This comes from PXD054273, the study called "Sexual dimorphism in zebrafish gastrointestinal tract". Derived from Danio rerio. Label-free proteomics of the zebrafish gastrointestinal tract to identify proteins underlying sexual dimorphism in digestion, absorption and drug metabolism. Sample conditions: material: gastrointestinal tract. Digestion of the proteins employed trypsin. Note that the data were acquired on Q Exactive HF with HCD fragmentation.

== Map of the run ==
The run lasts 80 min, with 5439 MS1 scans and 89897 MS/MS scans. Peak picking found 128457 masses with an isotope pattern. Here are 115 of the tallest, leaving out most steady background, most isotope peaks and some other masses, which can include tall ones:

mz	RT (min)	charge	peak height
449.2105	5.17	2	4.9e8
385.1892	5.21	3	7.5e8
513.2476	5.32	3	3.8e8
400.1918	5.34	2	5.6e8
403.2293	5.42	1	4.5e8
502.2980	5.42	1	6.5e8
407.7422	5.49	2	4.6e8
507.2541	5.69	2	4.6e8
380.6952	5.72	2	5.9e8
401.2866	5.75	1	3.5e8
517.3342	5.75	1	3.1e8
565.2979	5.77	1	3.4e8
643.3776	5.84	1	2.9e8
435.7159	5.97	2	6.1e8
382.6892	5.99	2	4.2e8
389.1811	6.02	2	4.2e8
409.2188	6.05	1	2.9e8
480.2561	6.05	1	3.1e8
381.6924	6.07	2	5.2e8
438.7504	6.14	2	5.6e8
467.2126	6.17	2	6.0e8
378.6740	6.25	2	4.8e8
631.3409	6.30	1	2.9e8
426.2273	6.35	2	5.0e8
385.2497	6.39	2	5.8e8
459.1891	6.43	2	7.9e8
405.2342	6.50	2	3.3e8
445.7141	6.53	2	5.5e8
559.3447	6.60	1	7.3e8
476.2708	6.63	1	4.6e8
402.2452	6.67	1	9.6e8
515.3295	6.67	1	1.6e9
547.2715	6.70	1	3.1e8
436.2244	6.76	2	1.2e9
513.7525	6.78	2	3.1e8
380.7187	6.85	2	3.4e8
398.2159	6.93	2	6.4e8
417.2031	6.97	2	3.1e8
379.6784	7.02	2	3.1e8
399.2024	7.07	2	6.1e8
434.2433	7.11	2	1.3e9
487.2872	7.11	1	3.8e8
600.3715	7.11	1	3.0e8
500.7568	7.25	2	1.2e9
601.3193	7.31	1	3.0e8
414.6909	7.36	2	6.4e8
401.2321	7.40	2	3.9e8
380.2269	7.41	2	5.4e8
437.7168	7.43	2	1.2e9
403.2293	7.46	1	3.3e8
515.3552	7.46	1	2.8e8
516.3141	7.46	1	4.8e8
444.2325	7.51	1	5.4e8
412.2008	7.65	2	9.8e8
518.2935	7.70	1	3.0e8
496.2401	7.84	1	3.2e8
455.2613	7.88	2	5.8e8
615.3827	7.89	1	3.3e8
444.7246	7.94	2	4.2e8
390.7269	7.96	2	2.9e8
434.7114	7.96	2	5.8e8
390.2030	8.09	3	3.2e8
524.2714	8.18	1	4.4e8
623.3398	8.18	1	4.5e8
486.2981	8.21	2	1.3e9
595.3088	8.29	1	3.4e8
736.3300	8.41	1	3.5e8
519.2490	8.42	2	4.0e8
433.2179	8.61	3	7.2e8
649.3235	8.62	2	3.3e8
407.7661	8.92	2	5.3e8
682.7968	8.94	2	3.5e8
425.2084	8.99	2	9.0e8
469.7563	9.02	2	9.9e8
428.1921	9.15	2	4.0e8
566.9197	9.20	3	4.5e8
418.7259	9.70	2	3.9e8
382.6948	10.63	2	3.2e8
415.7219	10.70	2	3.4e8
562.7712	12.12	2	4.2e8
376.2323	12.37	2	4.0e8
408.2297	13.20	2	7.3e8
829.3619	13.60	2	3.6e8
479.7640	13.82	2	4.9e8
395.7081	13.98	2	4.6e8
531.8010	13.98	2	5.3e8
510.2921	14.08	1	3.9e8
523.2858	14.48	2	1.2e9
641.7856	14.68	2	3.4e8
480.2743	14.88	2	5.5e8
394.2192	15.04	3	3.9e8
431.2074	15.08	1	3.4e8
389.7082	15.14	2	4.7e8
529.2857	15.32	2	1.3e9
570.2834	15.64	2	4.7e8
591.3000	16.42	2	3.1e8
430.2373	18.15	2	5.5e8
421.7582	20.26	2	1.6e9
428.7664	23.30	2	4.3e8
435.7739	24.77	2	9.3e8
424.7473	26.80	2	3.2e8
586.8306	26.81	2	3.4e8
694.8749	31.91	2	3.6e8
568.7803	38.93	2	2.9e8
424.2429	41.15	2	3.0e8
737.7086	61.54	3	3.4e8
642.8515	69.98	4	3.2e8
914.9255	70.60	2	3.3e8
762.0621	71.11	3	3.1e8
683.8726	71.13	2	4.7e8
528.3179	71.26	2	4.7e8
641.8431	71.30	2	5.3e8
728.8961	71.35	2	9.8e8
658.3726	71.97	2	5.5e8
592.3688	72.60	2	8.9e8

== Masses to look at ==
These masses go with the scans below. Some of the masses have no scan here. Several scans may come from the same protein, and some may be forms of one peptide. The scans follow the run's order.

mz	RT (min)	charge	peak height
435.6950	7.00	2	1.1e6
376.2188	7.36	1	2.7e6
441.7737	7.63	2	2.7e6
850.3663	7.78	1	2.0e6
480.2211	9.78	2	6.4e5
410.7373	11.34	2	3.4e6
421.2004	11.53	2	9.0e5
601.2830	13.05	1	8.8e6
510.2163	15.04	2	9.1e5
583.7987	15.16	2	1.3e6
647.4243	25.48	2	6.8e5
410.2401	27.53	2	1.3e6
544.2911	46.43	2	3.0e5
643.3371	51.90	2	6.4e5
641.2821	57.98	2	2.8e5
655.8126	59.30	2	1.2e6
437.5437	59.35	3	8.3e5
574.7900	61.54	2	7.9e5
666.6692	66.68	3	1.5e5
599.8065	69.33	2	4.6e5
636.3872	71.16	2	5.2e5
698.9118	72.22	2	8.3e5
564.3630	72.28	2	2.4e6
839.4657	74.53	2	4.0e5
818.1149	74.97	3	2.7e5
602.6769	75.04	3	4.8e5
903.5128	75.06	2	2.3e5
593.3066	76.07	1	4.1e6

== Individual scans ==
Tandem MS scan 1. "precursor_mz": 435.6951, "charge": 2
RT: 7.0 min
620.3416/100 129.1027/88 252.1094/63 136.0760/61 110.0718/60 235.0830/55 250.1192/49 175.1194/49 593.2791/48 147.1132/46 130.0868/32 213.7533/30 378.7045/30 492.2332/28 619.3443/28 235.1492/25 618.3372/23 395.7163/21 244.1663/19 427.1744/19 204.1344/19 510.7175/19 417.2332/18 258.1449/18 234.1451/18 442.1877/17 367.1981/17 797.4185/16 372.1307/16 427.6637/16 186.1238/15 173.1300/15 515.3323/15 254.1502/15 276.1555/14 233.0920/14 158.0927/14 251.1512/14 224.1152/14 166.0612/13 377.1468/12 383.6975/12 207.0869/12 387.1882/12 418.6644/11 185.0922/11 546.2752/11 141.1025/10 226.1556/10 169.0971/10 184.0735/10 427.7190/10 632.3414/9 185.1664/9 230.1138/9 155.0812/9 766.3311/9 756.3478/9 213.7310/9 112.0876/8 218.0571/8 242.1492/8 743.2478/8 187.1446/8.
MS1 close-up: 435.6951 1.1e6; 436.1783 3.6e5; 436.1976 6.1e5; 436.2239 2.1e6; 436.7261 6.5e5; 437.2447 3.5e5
Peak identities: 147.11 -> y1; 276.16 -> y2; 492.23 -> y4; 593.28 -> y5; 756.35 -> y6; 129.10 -> y1-H2O; 130.09 -> y1-NH3; 258.14 -> y2-H2O; 387.19 -> y3-H2O; 250.12 -> a2; 136.08 -> immonium Y
Candidate sequences:
1) NYTSEEK - confident
Protein: Cytoplasmic FMR1-interacting protein 1 homolog (cyfip1, Q90YM8)

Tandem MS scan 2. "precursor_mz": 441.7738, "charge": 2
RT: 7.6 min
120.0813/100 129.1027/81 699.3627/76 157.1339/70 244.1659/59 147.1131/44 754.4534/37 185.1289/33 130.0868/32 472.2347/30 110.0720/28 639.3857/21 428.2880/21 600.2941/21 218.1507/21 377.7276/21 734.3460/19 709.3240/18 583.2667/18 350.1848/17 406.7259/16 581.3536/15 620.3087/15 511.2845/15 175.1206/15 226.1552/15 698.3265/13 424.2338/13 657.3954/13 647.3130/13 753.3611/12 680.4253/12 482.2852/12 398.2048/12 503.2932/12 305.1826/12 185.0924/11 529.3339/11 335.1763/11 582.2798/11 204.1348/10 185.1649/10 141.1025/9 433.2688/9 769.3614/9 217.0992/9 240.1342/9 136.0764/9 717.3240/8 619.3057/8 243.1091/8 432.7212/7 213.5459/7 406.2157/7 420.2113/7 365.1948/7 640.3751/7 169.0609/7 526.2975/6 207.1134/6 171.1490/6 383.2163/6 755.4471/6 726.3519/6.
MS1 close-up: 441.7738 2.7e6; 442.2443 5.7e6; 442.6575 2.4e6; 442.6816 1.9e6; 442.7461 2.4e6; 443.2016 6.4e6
Peak identities: 147.11 -> y1; 244.17 -> y2; 428.29 -> y4; 657.40 -> y7; 754.45 -> y8; 377.73 -> y8^2; 226.16 -> b2; 526.30 -> b6; 639.39 -> b7; 129.10 -> y1-H2O; 130.09 -> y1-NH3; 640.38 -> y7-NH3; 240.13 -> PAA internal; 398.20 -> PAASA internal
Candidate sequences:
1) KPAASALPK - confident
Protein: Heterochromatin protein 1-binding protein 3 (hp1bp3, A0A8M2BGP7)

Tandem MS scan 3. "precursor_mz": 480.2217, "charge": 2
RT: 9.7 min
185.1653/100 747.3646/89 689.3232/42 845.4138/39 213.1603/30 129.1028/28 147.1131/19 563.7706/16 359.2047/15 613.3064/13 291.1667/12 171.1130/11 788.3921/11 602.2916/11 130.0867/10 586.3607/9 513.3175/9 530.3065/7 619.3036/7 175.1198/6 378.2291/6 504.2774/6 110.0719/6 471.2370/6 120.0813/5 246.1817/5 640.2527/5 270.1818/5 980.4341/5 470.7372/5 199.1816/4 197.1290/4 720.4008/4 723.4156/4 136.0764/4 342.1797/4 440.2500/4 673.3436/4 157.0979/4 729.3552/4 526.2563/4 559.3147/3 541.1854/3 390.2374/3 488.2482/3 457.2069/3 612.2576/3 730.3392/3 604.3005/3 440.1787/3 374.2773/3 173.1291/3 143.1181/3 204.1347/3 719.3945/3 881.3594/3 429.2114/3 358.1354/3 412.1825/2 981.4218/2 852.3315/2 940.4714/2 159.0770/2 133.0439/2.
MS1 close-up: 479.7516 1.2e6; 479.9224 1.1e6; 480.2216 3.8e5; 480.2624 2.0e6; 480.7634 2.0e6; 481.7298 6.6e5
Peak identities: 175.12 -> y1; 513.32 -> y4; 673.34 -> y5; 133.04 -> immonium C(cam)
Candidate sequences:
1) DGNC[+57.0215]PQLR - possible
2) GNDPGESGVK - unlikely
Protein: HEAT repeat-containing protein 1 (heatr1, Q7SY48), if the peptide is right
Further peaks fit a co-eluting peptide: IGVSNEPSR, 2+, precursor 479.75. Ions: 171.11 -> b2; 270.18 -> b3; 359.20 -> y3; 488.25 -> y4; 602.29 -> y5; 689.32 -> y6; 788.39 -> y7; 845.41 -> y8

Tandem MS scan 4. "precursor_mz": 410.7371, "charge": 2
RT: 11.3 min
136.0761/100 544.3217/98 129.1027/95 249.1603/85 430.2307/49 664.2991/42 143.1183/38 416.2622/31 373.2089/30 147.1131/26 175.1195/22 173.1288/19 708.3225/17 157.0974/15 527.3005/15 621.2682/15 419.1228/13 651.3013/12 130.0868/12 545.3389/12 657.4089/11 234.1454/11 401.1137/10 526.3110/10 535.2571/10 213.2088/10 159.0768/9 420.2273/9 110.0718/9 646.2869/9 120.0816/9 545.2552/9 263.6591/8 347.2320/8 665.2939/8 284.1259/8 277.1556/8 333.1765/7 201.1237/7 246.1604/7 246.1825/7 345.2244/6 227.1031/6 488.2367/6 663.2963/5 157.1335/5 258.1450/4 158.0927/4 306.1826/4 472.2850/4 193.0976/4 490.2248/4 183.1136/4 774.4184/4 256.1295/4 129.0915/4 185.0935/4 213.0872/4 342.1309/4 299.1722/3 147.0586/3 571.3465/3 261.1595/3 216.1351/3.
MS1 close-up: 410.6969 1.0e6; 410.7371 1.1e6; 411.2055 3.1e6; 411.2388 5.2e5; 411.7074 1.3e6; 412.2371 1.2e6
Peak identities: 175.12 -> y1; 246.16 -> y2; 345.22 -> y3; 416.26 -> y4; 544.32 -> y5; 657.41 -> y6; 277.16 -> b2; 158.09 -> y1-NH3; 527.30 -> y5-NH3; 249.16 -> a2; 299.17 -> QAV internal; 136.08 -> immonium Y
Candidate sequences:
1) YIQAVAR - confident
Protein: HEAT repeat-containing protein 1 (heatr1, Q7SY48)

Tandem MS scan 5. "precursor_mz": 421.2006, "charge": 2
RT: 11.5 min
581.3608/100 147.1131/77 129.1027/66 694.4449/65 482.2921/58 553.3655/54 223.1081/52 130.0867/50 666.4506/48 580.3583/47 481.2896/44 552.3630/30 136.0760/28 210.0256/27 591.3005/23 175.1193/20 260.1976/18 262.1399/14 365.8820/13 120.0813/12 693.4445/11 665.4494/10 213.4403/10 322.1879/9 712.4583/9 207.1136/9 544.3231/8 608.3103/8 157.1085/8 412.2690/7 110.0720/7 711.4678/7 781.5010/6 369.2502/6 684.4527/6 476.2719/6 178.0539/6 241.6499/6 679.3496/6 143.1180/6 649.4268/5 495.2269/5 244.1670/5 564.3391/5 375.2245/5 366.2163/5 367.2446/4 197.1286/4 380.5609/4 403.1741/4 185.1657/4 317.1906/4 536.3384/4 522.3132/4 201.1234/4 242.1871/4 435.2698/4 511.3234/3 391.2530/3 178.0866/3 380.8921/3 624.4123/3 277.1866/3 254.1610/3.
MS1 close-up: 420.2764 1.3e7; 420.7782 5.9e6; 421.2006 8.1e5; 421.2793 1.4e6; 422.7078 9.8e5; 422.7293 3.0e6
Peak identities: 147.11 -> y1; 262.14 -> y2; 375.22 -> y3; 476.27 -> y4; 591.30 -> y5; 129.10 -> y1-H2O; 130.09 -> y1-NH3; 223.11 -> a2; 136.08 -> immonium Y
Candidate sequences:
1) SYDTLDK - probable
Protein: HEAT repeat-containing protein 1 (heatr1, Q7SY48)

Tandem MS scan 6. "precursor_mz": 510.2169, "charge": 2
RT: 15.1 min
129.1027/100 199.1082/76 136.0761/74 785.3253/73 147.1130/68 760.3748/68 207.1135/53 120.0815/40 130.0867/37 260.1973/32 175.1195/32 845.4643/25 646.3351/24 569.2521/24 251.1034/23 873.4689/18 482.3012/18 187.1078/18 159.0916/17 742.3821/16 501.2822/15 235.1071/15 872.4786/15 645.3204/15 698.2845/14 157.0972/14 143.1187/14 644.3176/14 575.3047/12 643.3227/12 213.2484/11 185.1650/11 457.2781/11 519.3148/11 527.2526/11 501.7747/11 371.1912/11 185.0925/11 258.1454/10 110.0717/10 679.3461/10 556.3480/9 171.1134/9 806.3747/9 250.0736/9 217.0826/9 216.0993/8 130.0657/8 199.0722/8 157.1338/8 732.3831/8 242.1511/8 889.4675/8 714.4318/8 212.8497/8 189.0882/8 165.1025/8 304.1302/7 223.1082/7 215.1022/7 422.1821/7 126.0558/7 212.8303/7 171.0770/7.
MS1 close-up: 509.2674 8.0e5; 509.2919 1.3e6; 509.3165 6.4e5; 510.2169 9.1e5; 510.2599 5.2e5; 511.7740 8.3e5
Peak identities: 175.12 -> y1; 422.18 -> y3; 569.25 -> y4; 698.28 -> y5; 785.33 -> y6; 235.11 -> b2; 304.13 -> b3-H2O; 207.11 -> a2; 120.08 -> immonium F; 136.08 -> immonium Y
Candidate sequences:
1) AYSEFC[+57.0215]SR - confident
Protein: Rho guanine nucleotide exchange factor 2 (arhgef2a, A0AB13A992)

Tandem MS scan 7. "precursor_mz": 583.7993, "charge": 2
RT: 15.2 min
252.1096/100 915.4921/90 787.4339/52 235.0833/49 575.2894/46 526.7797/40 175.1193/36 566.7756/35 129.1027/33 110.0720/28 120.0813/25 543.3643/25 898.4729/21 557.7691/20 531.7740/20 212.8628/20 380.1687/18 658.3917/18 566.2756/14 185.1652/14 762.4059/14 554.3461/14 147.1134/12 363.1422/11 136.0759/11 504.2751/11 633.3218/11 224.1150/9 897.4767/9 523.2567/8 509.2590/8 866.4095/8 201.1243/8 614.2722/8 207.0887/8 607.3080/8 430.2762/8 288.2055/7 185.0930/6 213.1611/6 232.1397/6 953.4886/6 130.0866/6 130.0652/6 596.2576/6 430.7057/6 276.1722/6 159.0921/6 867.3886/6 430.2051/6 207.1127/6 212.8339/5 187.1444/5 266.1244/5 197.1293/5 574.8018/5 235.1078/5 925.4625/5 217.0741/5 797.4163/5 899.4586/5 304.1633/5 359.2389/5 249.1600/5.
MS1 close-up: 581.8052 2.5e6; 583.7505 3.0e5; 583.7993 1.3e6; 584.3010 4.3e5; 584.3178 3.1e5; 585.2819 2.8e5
Peak identities: 175.12 -> y1; 288.21 -> y2; 359.24 -> y3; 430.28 -> y4; 543.36 -> y5; 658.39 -> y6; 787.43 -> y7; 915.49 -> y8; 526.78 -> y9^2; 252.11 -> b2; 380.17 -> b3; 897.48 -> y8-H2O; 898.47 -> y8-NH3; 235.08 -> b2-NH3; 363.14 -> b3-NH3; 224.12 -> a2; 575.29 -> p-NH3^2; 266.12 -> HQ internal; 110.07 -> immonium H
Candidate sequences:
1) NHQEDLAALR - confident
Protein: Keratin 94 (krt94, Q05AL9) (or a close relative)

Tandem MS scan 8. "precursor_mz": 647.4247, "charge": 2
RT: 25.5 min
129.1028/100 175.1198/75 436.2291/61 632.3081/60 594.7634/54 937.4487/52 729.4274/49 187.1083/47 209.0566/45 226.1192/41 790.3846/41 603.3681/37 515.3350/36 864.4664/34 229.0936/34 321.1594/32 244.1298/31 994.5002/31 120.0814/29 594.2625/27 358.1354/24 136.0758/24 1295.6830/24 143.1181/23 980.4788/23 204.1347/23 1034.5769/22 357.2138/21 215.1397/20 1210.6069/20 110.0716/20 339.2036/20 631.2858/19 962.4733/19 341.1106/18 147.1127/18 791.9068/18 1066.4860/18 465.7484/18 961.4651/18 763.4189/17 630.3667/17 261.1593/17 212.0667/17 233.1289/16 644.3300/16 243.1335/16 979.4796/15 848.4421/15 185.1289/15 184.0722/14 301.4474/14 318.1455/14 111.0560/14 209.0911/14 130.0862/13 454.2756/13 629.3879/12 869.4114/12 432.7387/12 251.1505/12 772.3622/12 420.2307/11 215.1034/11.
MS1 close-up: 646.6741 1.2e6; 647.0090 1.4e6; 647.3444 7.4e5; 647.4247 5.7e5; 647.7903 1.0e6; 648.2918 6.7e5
Peak identities: none made
Candidate sequences: unidentified

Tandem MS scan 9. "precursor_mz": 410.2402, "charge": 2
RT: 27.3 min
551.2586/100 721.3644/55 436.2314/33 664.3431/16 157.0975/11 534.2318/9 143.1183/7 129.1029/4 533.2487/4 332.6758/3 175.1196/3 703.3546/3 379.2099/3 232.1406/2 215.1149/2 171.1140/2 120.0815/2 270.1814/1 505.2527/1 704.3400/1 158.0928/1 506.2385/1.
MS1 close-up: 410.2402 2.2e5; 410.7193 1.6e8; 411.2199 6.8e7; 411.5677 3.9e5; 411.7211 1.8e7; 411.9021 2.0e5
Peak identities: none made
Candidate sequences: no peptide assigned

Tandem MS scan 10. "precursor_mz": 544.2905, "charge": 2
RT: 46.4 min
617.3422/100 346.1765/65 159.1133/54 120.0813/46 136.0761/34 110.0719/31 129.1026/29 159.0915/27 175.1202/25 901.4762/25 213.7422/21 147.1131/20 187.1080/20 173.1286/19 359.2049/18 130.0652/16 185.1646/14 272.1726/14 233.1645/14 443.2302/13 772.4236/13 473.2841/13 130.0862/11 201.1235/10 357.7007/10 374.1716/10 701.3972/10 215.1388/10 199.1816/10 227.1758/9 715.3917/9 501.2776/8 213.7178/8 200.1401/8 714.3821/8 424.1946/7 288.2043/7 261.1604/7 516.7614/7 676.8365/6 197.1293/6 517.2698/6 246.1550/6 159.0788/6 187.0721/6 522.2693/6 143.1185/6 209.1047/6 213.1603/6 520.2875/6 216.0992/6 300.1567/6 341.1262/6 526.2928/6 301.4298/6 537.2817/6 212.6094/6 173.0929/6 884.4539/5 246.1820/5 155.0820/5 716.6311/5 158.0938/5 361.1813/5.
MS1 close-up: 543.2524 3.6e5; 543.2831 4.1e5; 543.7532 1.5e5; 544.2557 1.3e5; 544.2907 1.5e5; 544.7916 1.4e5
Peak identities: 175.12 -> y1; 288.20 -> y2; 473.28 -> y4; 701.40 -> y6; 772.42 -> y7; 901.48 -> y8; 187.11 -> b2; 158.09 -> y1-NH3; 884.45 -> y8-NH3; 159.11 -> a2
Candidate sequences:
1) SVEADIANLR - confident
Protein: Keratin 94 (krt94, Q05AL9) (or a close relative)

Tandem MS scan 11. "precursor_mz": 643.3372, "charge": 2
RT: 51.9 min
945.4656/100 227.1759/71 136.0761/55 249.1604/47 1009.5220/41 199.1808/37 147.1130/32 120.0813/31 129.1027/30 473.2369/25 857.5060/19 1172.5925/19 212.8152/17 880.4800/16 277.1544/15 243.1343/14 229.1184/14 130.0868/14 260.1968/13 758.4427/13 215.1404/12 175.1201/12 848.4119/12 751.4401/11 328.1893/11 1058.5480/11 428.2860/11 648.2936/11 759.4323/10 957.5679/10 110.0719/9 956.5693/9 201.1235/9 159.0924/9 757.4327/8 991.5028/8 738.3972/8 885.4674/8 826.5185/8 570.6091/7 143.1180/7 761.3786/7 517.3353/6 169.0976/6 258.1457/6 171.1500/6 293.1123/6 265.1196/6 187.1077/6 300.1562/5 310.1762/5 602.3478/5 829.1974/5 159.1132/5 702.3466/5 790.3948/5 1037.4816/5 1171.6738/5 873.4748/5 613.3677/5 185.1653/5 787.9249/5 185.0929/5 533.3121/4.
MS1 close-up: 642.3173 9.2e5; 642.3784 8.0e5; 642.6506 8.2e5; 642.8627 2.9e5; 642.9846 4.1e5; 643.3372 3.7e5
Peak identities: 147.11 -> y1; 260.20 -> y2; 517.34 -> y5; 751.44 -> y7; 880.48 -> y8; 1009.52 -> y9; 1172.59 -> y10; 277.15 -> b2; 129.10 -> y1-H2O; 130.09 -> y1-NH3; 991.50 -> y9-H2O; 249.16 -> a2; 258.15 -> GTV internal; 120.08 -> immonium F; 136.08 -> immonium Y
Candidate sequences:
1) IYEESFGTVLK - confident
Protein: HEAT repeat-containing protein 5A (heatr5a, Q8JFV4)

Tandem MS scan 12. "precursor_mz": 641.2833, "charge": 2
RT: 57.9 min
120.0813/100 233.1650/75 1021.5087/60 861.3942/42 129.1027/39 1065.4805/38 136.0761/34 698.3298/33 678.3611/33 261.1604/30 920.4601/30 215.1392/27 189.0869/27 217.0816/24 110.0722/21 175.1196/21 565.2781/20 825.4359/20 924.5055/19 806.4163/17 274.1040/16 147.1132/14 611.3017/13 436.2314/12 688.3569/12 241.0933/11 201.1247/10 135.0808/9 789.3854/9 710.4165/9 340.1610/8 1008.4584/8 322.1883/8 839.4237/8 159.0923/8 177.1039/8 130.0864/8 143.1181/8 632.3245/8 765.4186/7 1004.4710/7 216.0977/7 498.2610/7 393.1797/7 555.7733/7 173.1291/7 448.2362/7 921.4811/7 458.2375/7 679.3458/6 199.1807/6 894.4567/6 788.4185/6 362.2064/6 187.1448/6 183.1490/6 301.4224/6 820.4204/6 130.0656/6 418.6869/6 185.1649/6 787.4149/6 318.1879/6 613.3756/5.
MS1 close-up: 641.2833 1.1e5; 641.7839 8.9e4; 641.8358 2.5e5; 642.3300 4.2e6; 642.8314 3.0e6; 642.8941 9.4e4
Peak identities: 175.12 -> y1; 448.24 -> y3; 611.30 -> y4; 698.33 -> y5; 861.39 -> y6; 1008.46 -> y7; 1065.48 -> y8; 217.08 -> b2; 274.10 -> b3; 189.09 -> a2; 120.08 -> immonium F; 136.08 -> immonium Y
Candidate sequences:
1) SEGFYSYLC[+57.0215]R - confident
Protein: Si:dkey-118k5.2 (slc43a2a, Q7ZUS0)

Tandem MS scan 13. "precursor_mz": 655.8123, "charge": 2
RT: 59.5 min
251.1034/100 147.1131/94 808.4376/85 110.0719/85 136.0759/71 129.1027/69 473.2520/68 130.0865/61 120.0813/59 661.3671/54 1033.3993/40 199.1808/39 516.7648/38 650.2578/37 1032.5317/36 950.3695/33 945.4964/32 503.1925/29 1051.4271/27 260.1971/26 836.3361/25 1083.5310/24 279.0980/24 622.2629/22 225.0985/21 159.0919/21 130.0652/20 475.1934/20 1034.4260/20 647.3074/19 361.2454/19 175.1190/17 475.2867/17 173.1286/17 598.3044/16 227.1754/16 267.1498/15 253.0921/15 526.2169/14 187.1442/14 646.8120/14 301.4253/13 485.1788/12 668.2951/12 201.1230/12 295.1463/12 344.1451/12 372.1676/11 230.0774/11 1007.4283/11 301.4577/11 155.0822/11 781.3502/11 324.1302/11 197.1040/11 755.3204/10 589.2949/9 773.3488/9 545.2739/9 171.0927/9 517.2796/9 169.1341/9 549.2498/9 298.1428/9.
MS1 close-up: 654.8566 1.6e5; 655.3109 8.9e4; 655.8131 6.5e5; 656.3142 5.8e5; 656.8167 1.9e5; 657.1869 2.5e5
Peak identities: 147.11 -> y1; 260.20 -> y2; 361.25 -> y3; 475.29 -> y4; 661.37 -> y5; 808.44 -> y6; 945.50 -> y7; 473.25 -> y7^2; 1032.53 -> y8; 516.76 -> y8^2; 598.30 -> y9^2; 279.10 -> b2; 503.19 -> b4; 650.26 -> b5; 836.34 -> b6; 1051.43 -> b8; 526.22 -> b8^2; 129.10 -> y1-H2O; 130.09 -> y1-NH3; 589.29 -> y9-H2O^2; 485.18 -> b4-H2O; 251.10 -> a2; 475.19 -> a4; 622.26 -> a5; 646.81 -> p-H2O^2; 197.10 -> SH-CO internal; 225.10 -> SH internal; 372.17 -> SHF internal; 549.25 -> FWNT internal; 110.07 -> immonium H; 120.08 -> immonium F; 136.08 -> immonium Y; 159.09 -> immonium W
Candidate sequences:
1) DYSHFWNTIK - confident
Protein: Keratin 94 (krt94, Q05AL9) (or a close relative)

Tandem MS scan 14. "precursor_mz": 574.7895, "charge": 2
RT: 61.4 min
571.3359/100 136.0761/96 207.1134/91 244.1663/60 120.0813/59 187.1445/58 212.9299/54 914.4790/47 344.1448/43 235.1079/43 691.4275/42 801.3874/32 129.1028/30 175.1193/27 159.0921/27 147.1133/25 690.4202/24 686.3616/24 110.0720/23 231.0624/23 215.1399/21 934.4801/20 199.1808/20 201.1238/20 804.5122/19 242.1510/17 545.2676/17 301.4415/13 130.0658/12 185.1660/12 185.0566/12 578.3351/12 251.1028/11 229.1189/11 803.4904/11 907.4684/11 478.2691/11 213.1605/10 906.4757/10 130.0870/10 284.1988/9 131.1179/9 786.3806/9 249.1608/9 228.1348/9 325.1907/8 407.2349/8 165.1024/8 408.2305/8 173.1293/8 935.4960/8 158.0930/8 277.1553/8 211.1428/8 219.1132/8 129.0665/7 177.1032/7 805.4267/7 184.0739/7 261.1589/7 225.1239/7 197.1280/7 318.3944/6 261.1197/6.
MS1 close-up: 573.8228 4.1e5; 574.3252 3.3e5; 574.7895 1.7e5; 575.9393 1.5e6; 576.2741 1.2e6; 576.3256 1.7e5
Peak identities: 175.12 -> y1; 571.34 -> y4; 686.36 -> y5; 801.39 -> y6; 914.48 -> y7; 235.11 -> b2; 158.09 -> y1-NH3; 207.11 -> a2; 344.14 -> LDD internal; 136.08 -> immonium Y; 159.09 -> immonium W
Candidate sequences:
1) AYLDDPIWR - probable
Protein: Cytoplasmic FMR1-interacting protein 1 homolog (cyfip1, Q90YM8)

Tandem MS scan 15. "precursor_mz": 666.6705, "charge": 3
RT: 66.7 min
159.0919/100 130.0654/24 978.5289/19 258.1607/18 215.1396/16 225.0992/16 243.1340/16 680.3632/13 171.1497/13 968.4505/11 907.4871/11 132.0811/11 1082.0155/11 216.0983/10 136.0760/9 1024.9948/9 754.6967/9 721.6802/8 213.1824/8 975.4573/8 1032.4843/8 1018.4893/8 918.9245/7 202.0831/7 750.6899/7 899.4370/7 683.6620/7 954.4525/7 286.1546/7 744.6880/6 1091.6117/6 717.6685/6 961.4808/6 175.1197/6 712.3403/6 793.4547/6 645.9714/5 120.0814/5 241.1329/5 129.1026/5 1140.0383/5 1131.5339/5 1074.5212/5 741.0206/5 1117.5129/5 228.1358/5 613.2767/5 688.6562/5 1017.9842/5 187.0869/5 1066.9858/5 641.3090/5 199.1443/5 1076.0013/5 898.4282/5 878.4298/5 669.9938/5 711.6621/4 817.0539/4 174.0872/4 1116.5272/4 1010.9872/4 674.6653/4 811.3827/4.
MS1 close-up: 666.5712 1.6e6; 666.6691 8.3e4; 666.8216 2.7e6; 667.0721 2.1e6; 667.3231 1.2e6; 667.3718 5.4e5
Peak identities: none made
Candidate sequences: no reliable match

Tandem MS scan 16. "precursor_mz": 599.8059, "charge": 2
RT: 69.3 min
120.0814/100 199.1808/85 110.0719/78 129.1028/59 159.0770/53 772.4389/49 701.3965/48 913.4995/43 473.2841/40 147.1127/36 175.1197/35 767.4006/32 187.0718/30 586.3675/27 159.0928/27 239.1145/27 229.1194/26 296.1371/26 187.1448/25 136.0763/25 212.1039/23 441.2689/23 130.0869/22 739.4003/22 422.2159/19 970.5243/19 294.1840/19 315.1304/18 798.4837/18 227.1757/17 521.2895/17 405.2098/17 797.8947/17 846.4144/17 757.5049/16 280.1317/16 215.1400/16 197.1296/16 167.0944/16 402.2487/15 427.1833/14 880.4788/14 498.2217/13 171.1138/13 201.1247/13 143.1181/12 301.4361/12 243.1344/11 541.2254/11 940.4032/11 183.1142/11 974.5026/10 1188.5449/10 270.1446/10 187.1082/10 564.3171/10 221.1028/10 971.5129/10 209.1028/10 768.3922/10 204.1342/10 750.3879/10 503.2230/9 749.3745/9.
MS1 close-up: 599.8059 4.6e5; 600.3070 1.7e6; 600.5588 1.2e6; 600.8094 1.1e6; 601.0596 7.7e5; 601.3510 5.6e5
Against scan 10, the neutral mass is about 111.03 Da heavier. Recurring here: scan 10's y1, y4, y6 and y7.
Peak identities: 175.12 -> y1; 402.25 -> y3; 473.28 -> y4; 586.37 -> y5; 701.40 -> y6; 772.44 -> y7; 427.18 -> b4; 498.22 -> b5; 280.13 -> b3-H2O; 270.14 -> a3
Candidate sequences:
1) [-17.0265]-QSVEADIANLR - confident
Protein: Keratin 94 (krt94, Q05AL9) (or a close relative)

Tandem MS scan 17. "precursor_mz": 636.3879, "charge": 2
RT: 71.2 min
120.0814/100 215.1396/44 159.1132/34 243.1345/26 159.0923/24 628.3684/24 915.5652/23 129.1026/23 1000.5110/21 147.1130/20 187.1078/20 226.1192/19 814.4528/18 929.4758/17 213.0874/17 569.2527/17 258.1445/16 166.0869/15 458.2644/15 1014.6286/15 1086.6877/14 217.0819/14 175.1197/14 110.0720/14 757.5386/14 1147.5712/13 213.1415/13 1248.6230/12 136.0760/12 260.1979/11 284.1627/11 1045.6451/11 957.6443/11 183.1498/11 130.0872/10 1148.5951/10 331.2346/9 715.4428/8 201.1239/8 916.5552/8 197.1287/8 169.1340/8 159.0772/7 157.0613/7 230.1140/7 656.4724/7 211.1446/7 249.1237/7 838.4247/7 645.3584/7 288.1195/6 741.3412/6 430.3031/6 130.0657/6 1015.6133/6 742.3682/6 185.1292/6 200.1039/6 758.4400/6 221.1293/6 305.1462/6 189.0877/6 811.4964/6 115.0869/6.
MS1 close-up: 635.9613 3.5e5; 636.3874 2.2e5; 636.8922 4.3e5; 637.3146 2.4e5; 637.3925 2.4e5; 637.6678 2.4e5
Peak identities: 175.12 -> y1; 715.44 -> y6; 915.57 -> y8; 1014.63 -> y9; 159.08 -> b2; 258.14 -> b3; 811.50 -> y7-NH3
Candidate sequences:
1) SAVVSLQSLLVR - likely
Protein: Rho guanine nucleotide exchange factor 2 (arhgef2a, A0AB13A992), if the peptide is right

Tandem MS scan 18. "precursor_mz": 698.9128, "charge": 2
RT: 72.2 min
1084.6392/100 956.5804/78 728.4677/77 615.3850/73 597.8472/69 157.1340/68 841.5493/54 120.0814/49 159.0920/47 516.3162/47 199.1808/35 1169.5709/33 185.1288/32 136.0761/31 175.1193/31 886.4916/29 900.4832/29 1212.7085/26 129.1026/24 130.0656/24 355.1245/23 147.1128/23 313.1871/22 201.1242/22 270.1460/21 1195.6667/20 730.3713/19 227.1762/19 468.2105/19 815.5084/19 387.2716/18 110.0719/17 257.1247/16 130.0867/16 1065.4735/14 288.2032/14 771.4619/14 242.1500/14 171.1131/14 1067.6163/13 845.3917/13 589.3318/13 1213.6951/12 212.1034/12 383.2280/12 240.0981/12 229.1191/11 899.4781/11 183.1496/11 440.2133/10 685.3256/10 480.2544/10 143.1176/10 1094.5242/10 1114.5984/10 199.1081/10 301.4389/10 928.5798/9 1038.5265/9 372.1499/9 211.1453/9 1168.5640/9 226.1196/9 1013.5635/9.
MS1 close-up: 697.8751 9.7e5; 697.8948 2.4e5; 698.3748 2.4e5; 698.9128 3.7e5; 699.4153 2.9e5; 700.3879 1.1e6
Peak identities: 175.12 -> y1; 288.20 -> y2; 387.27 -> y3; 516.32 -> y4; 615.39 -> y5; 728.47 -> y6; 841.55 -> y7; 956.58 -> y8; 1084.64 -> y9; 1212.71 -> y10; 185.13 -> b2; 313.19 -> b3; 1067.62 -> y9-NH3; 1195.67 -> y10-NH3; 597.85 -> y10-H2O^2; 157.13 -> a2; 199.18 -> LL-CO internal; 201.12 -> DL-CO internal; 227.18 -> LL internal; 229.12 -> DL internal; 242.15 -> LQ internal; 257.12 -> QQ internal; 372.15 -> QQD internal
Candidate sequences:
1) ALQQDLLVEVLR - confident
Protein: HEAT repeat-containing protein 1 (heatr1, Q7SY48)

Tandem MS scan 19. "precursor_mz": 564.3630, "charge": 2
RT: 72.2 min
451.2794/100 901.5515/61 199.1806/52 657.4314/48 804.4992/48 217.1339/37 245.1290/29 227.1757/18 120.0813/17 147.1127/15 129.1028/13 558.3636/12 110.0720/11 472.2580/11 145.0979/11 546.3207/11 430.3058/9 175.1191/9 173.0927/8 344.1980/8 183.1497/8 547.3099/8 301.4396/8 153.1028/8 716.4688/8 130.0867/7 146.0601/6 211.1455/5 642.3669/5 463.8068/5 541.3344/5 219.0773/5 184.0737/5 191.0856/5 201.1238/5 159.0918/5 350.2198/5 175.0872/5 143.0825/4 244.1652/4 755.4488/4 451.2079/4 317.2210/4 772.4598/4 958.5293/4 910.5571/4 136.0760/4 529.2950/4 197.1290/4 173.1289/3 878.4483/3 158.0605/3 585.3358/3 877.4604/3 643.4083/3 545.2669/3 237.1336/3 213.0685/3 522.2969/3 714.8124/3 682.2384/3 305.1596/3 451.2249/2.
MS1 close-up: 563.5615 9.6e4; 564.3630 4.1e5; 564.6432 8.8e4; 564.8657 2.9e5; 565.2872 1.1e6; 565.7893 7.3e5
Peak identities: 147.11 -> y1; 317.22 -> y3; 430.31 -> y4; 558.36 -> y5; 657.43 -> y6; 804.50 -> y7; 901.55 -> y8; 451.28 -> y8^2; 227.18 -> b2; 129.10 -> y1-H2O; 130.09 -> y1-NH3; 541.33 -> y5-NH3; 199.18 -> a2; 183.15 -> LP-CO internal; 211.15 -> LP internal; 217.13 -> PF-CO internal; 245.13 -> PF internal; 344.20 -> PFV internal; 472.26 -> PFVQ internal; 642.37 -> PFVQLG internal; 120.08 -> immonium F
Candidate sequences:
1) LLPFVQLGLK - confident
Protein: HEAT repeat-containing protein 1 (heatr1, Q7SY48)

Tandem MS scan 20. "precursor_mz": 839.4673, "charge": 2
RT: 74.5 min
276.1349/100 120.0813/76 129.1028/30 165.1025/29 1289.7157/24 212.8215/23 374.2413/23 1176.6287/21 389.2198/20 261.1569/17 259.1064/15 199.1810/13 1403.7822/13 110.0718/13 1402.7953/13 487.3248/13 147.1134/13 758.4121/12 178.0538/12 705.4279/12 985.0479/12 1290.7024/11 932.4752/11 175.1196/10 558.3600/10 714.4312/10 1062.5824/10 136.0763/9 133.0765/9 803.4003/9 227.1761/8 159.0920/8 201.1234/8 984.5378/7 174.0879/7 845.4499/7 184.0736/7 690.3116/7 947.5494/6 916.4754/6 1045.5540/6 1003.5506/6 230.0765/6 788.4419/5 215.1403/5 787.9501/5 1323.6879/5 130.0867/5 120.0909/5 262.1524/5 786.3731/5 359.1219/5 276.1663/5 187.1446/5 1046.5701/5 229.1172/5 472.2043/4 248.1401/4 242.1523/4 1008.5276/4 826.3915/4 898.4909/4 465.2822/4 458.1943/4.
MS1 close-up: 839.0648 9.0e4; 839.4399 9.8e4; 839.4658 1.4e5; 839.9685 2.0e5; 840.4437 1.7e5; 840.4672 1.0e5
Peak identities: 147.11 -> y1; 261.16 -> y2; 374.24 -> y3; 487.32 -> y4; 558.36 -> y5; 705.43 -> y6; 947.55 -> y8; 1062.58 -> y9; 1176.63 -> y10; 1289.72 -> y11; 1402.80 -> y12; 276.13 -> b2; 389.22 -> b3; 129.10 -> y1-H2O; 130.09 -> y1-NH3; 465.28 -> y8-H2O^2; 1045.55 -> y9-NH3; 259.11 -> b2-NH3; 248.14 -> a2; 199.18 -> IL-CO internal; 227.18 -> IL internal; 230.08 -> ND internal; 242.15 -> QI internal; 359.12 -> NDE internal; 472.20 -> LNDE internal; 120.08 -> immonium F
Candidate sequences:
1) FQILNDEIFAILNK - confident
Protein: Cytoplasmic FMR1-interacting protein 1 homolog (cyfip1, Q90YM8)

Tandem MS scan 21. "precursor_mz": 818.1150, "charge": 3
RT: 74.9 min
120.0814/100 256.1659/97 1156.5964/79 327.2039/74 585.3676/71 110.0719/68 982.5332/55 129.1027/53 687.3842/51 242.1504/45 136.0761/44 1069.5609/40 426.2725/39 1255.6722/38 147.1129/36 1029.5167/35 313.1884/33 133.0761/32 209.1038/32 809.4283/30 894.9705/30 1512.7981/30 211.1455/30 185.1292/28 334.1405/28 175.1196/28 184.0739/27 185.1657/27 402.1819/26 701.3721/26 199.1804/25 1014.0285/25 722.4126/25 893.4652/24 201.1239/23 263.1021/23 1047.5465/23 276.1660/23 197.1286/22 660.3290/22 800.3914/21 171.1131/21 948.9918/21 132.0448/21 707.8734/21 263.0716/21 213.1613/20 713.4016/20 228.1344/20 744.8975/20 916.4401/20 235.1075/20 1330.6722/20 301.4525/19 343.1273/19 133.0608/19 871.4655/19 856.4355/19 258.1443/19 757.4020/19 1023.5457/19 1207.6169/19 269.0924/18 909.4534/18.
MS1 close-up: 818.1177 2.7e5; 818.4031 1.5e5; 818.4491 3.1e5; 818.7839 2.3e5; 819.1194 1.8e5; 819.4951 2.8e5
Peak identities: 147.11 -> y1; 585.37 -> y5; 722.41 -> y6; 982.53 -> y8; 1069.56 -> y9; 1156.60 -> y10; 1255.67 -> y11; 713.40 -> y13^2; 1512.80 -> y14; 893.47 -> y16^2; 1014.03 -> y18^2; 256.17 -> b3; 327.20 -> b4; 426.27 -> b5; 129.10 -> y1-H2O; 258.14 -> y2-H2O; 948.99 -> y17-NH3^2; 809.43 -> b8-H2O; 171.11 -> AV internal; 185.13 -> AI internal; 185.17 -> VL-CO internal; 201.12 -> LS internal; 211.15 -> PL internal; 213.16 -> VL internal; 242.15 -> LQ internal; 402.18 -> LQC[+57.0215] internal; 110.07 -> immonium H; 136.08 -> immonium Y
Candidate sequences:
1) AAIAVLQC[+57.0215]LSGLVSSPYHPLVEK - confident
Protein: HEAT repeat-containing protein 1 (heatr1, Q7SY48)

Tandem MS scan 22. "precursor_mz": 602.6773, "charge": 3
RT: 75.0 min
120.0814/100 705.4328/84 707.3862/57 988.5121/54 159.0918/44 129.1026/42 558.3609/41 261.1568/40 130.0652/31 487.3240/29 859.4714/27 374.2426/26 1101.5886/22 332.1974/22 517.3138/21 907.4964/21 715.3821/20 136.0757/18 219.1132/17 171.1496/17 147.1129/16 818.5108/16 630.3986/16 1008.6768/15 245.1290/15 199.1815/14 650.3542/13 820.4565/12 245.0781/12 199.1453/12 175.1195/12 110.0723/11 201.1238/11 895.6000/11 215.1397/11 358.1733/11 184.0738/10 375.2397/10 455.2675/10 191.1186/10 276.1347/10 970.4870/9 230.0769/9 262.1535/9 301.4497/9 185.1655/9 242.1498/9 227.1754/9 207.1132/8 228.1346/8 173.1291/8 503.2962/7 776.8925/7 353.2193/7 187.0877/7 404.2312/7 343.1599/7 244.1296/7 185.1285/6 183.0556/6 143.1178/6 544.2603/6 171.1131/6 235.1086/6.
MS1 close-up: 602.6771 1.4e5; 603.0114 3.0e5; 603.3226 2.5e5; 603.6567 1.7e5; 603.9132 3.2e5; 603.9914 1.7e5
Compared with scan 20, this peptide measures about 128.09 Da heavier. Shared peaks include that scan's y1, y2, y3, y4, y5 and y6. Shifted by that mass: that scan's b2 to 404.23 (b3 here), b3 to 517.31 (b4 here).
Peak identities: 147.11 -> y1; 261.16 -> y2; 374.24 -> y3; 487.32 -> y4; 558.36 -> y5; 705.43 -> y6; 353.22 -> y6^2; 818.51 -> y7; 404.23 -> b3; 517.31 -> b4; 630.40 -> b5; 859.47 -> b7; 988.51 -> b8; 1101.59 -> b9; 129.10 -> y1-H2O; 244.13 -> y2-NH3; 185.13 -> AI internal; 191.12 -> FA-CO internal; 199.18 -> IL-CO internal; 219.11 -> FA internal; 227.18 -> IL internal; 228.13 -> LN internal; 230.08 -> ND internal; 242.15 -> QI internal; 245.08 -> DE internal; 276.13 -> FQ internal; 332.20 -> IFA internal; 343.16 -> LND internal; 120.08 -> immonium F
Candidate sequences:
1) KFQILNDEIFAILNK - confident
Protein: Cytoplasmic FMR1-interacting protein 1 homolog (cyfip1, Q90YM8)

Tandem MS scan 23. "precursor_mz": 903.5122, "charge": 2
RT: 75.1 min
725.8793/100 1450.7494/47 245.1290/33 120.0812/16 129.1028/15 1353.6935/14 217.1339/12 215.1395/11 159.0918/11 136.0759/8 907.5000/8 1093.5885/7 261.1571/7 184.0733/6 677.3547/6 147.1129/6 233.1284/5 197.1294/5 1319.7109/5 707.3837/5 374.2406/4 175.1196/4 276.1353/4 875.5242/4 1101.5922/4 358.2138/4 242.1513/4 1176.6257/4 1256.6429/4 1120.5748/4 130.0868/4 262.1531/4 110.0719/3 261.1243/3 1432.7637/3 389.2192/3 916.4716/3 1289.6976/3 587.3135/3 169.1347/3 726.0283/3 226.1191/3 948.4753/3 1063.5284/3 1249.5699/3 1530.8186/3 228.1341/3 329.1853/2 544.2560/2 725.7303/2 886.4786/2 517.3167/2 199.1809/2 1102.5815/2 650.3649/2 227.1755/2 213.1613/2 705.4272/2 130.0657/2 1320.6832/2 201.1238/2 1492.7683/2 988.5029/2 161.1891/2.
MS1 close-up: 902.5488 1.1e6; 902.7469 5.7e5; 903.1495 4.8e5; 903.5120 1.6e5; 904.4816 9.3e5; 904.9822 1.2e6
Same neutral mass as scan 22, in a different charge state and at about the same time. The peaks in common include that scan's b4, b8, b9, y1, y2, y3 and y6.
Peak identities: 147.11 -> y1; 261.16 -> y2; 374.24 -> y3; 705.43 -> y6; 1176.63 -> y10; 1289.70 -> y11; 517.32 -> b4; 988.50 -> b8; 1101.59 -> b9; 1319.71 -> b11; 1432.76 -> b12; 129.10 -> y1-H2O; 130.09 -> y1-NH3; 120.08 -> immonium F
Candidate sequences:
1) KFQILNDEIFAILNK - probable
Protein: Cytoplasmic FMR1-interacting protein 1 homolog (cyfip1, Q90YM8)

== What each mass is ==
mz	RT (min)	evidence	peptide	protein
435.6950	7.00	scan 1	NYTSEEK	cyfip1
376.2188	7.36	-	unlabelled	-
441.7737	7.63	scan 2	KPAASALPK	hp1bp3
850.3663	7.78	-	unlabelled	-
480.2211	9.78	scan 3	DGNC[+57.0215]PQLR (only a guess)	heatr1, if the peptide is right
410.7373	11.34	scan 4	YIQAVAR	heatr1
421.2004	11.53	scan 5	SYDTLDK	heatr1
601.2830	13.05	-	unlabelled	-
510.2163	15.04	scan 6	AYSEFC[+57.0215]SR	arhgef2a
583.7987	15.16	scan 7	NHQEDLAALR	krt94 (or a close relative)
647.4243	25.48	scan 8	unlabelled	-
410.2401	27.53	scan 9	unlabelled	-
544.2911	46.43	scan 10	SVEADIANLR	krt94 (or a close relative)
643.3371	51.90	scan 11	IYEESFGTVLK	heatr5a
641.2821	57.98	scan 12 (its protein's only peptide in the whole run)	SEGFYSYLC[+57.0215]R	slc43a2a (rests on one peptide)
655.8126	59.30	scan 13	DYSHFWNTIK	krt94 (or a close relative)
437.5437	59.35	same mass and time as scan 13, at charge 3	DYSHFWNTIK	krt94 (or a close relative)
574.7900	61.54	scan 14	AYLDDPIWR	cyfip1
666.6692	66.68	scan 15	unlabelled	-
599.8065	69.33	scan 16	[-17.0265]-QSVEADIANLR	krt94 (or a close relative)
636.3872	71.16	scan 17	SAVVSLQSLLVR (uncertain)	arhgef2a, if the peptide is right
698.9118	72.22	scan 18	ALQQDLLVEVLR	heatr1
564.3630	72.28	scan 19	LLPFVQLGLK	heatr1
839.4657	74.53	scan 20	FQILNDEIFAILNK	cyfip1
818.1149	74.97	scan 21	AAIAVLQC[+57.0215]LSGLVSSPYHPLVEK	heatr1
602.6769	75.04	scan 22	KFQILNDEIFAILNK	cyfip1
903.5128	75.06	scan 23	KFQILNDEIFAILNK	cyfip1
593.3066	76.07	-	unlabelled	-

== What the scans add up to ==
- Scans 1, 14, 20, 22 and 23: 4 peptides of Cytoplasmic FMR1-interacting protein 1 homolog (cyfip1, Q90YM8). These scans cover residues 442-448, 1102-1110 and 1210-1224 of its 1253 residues.
- Scans 4, 5, 18, 19 and 21: 5 peptides of HEAT repeat-containing protein 1 (heatr1, Q7SY48). These scans cover residues 244-253, 933-955, 1545-1563 and 1584-1590 of its 2159 residues. Scan 3 may belong here too.
- Scans 7, 10, 13 and 16: 4 peptides of Keratin 94 (krt94, Q05AL9). These scans cover residues 142-151, 193-203 and 233-242 of its 431 residues.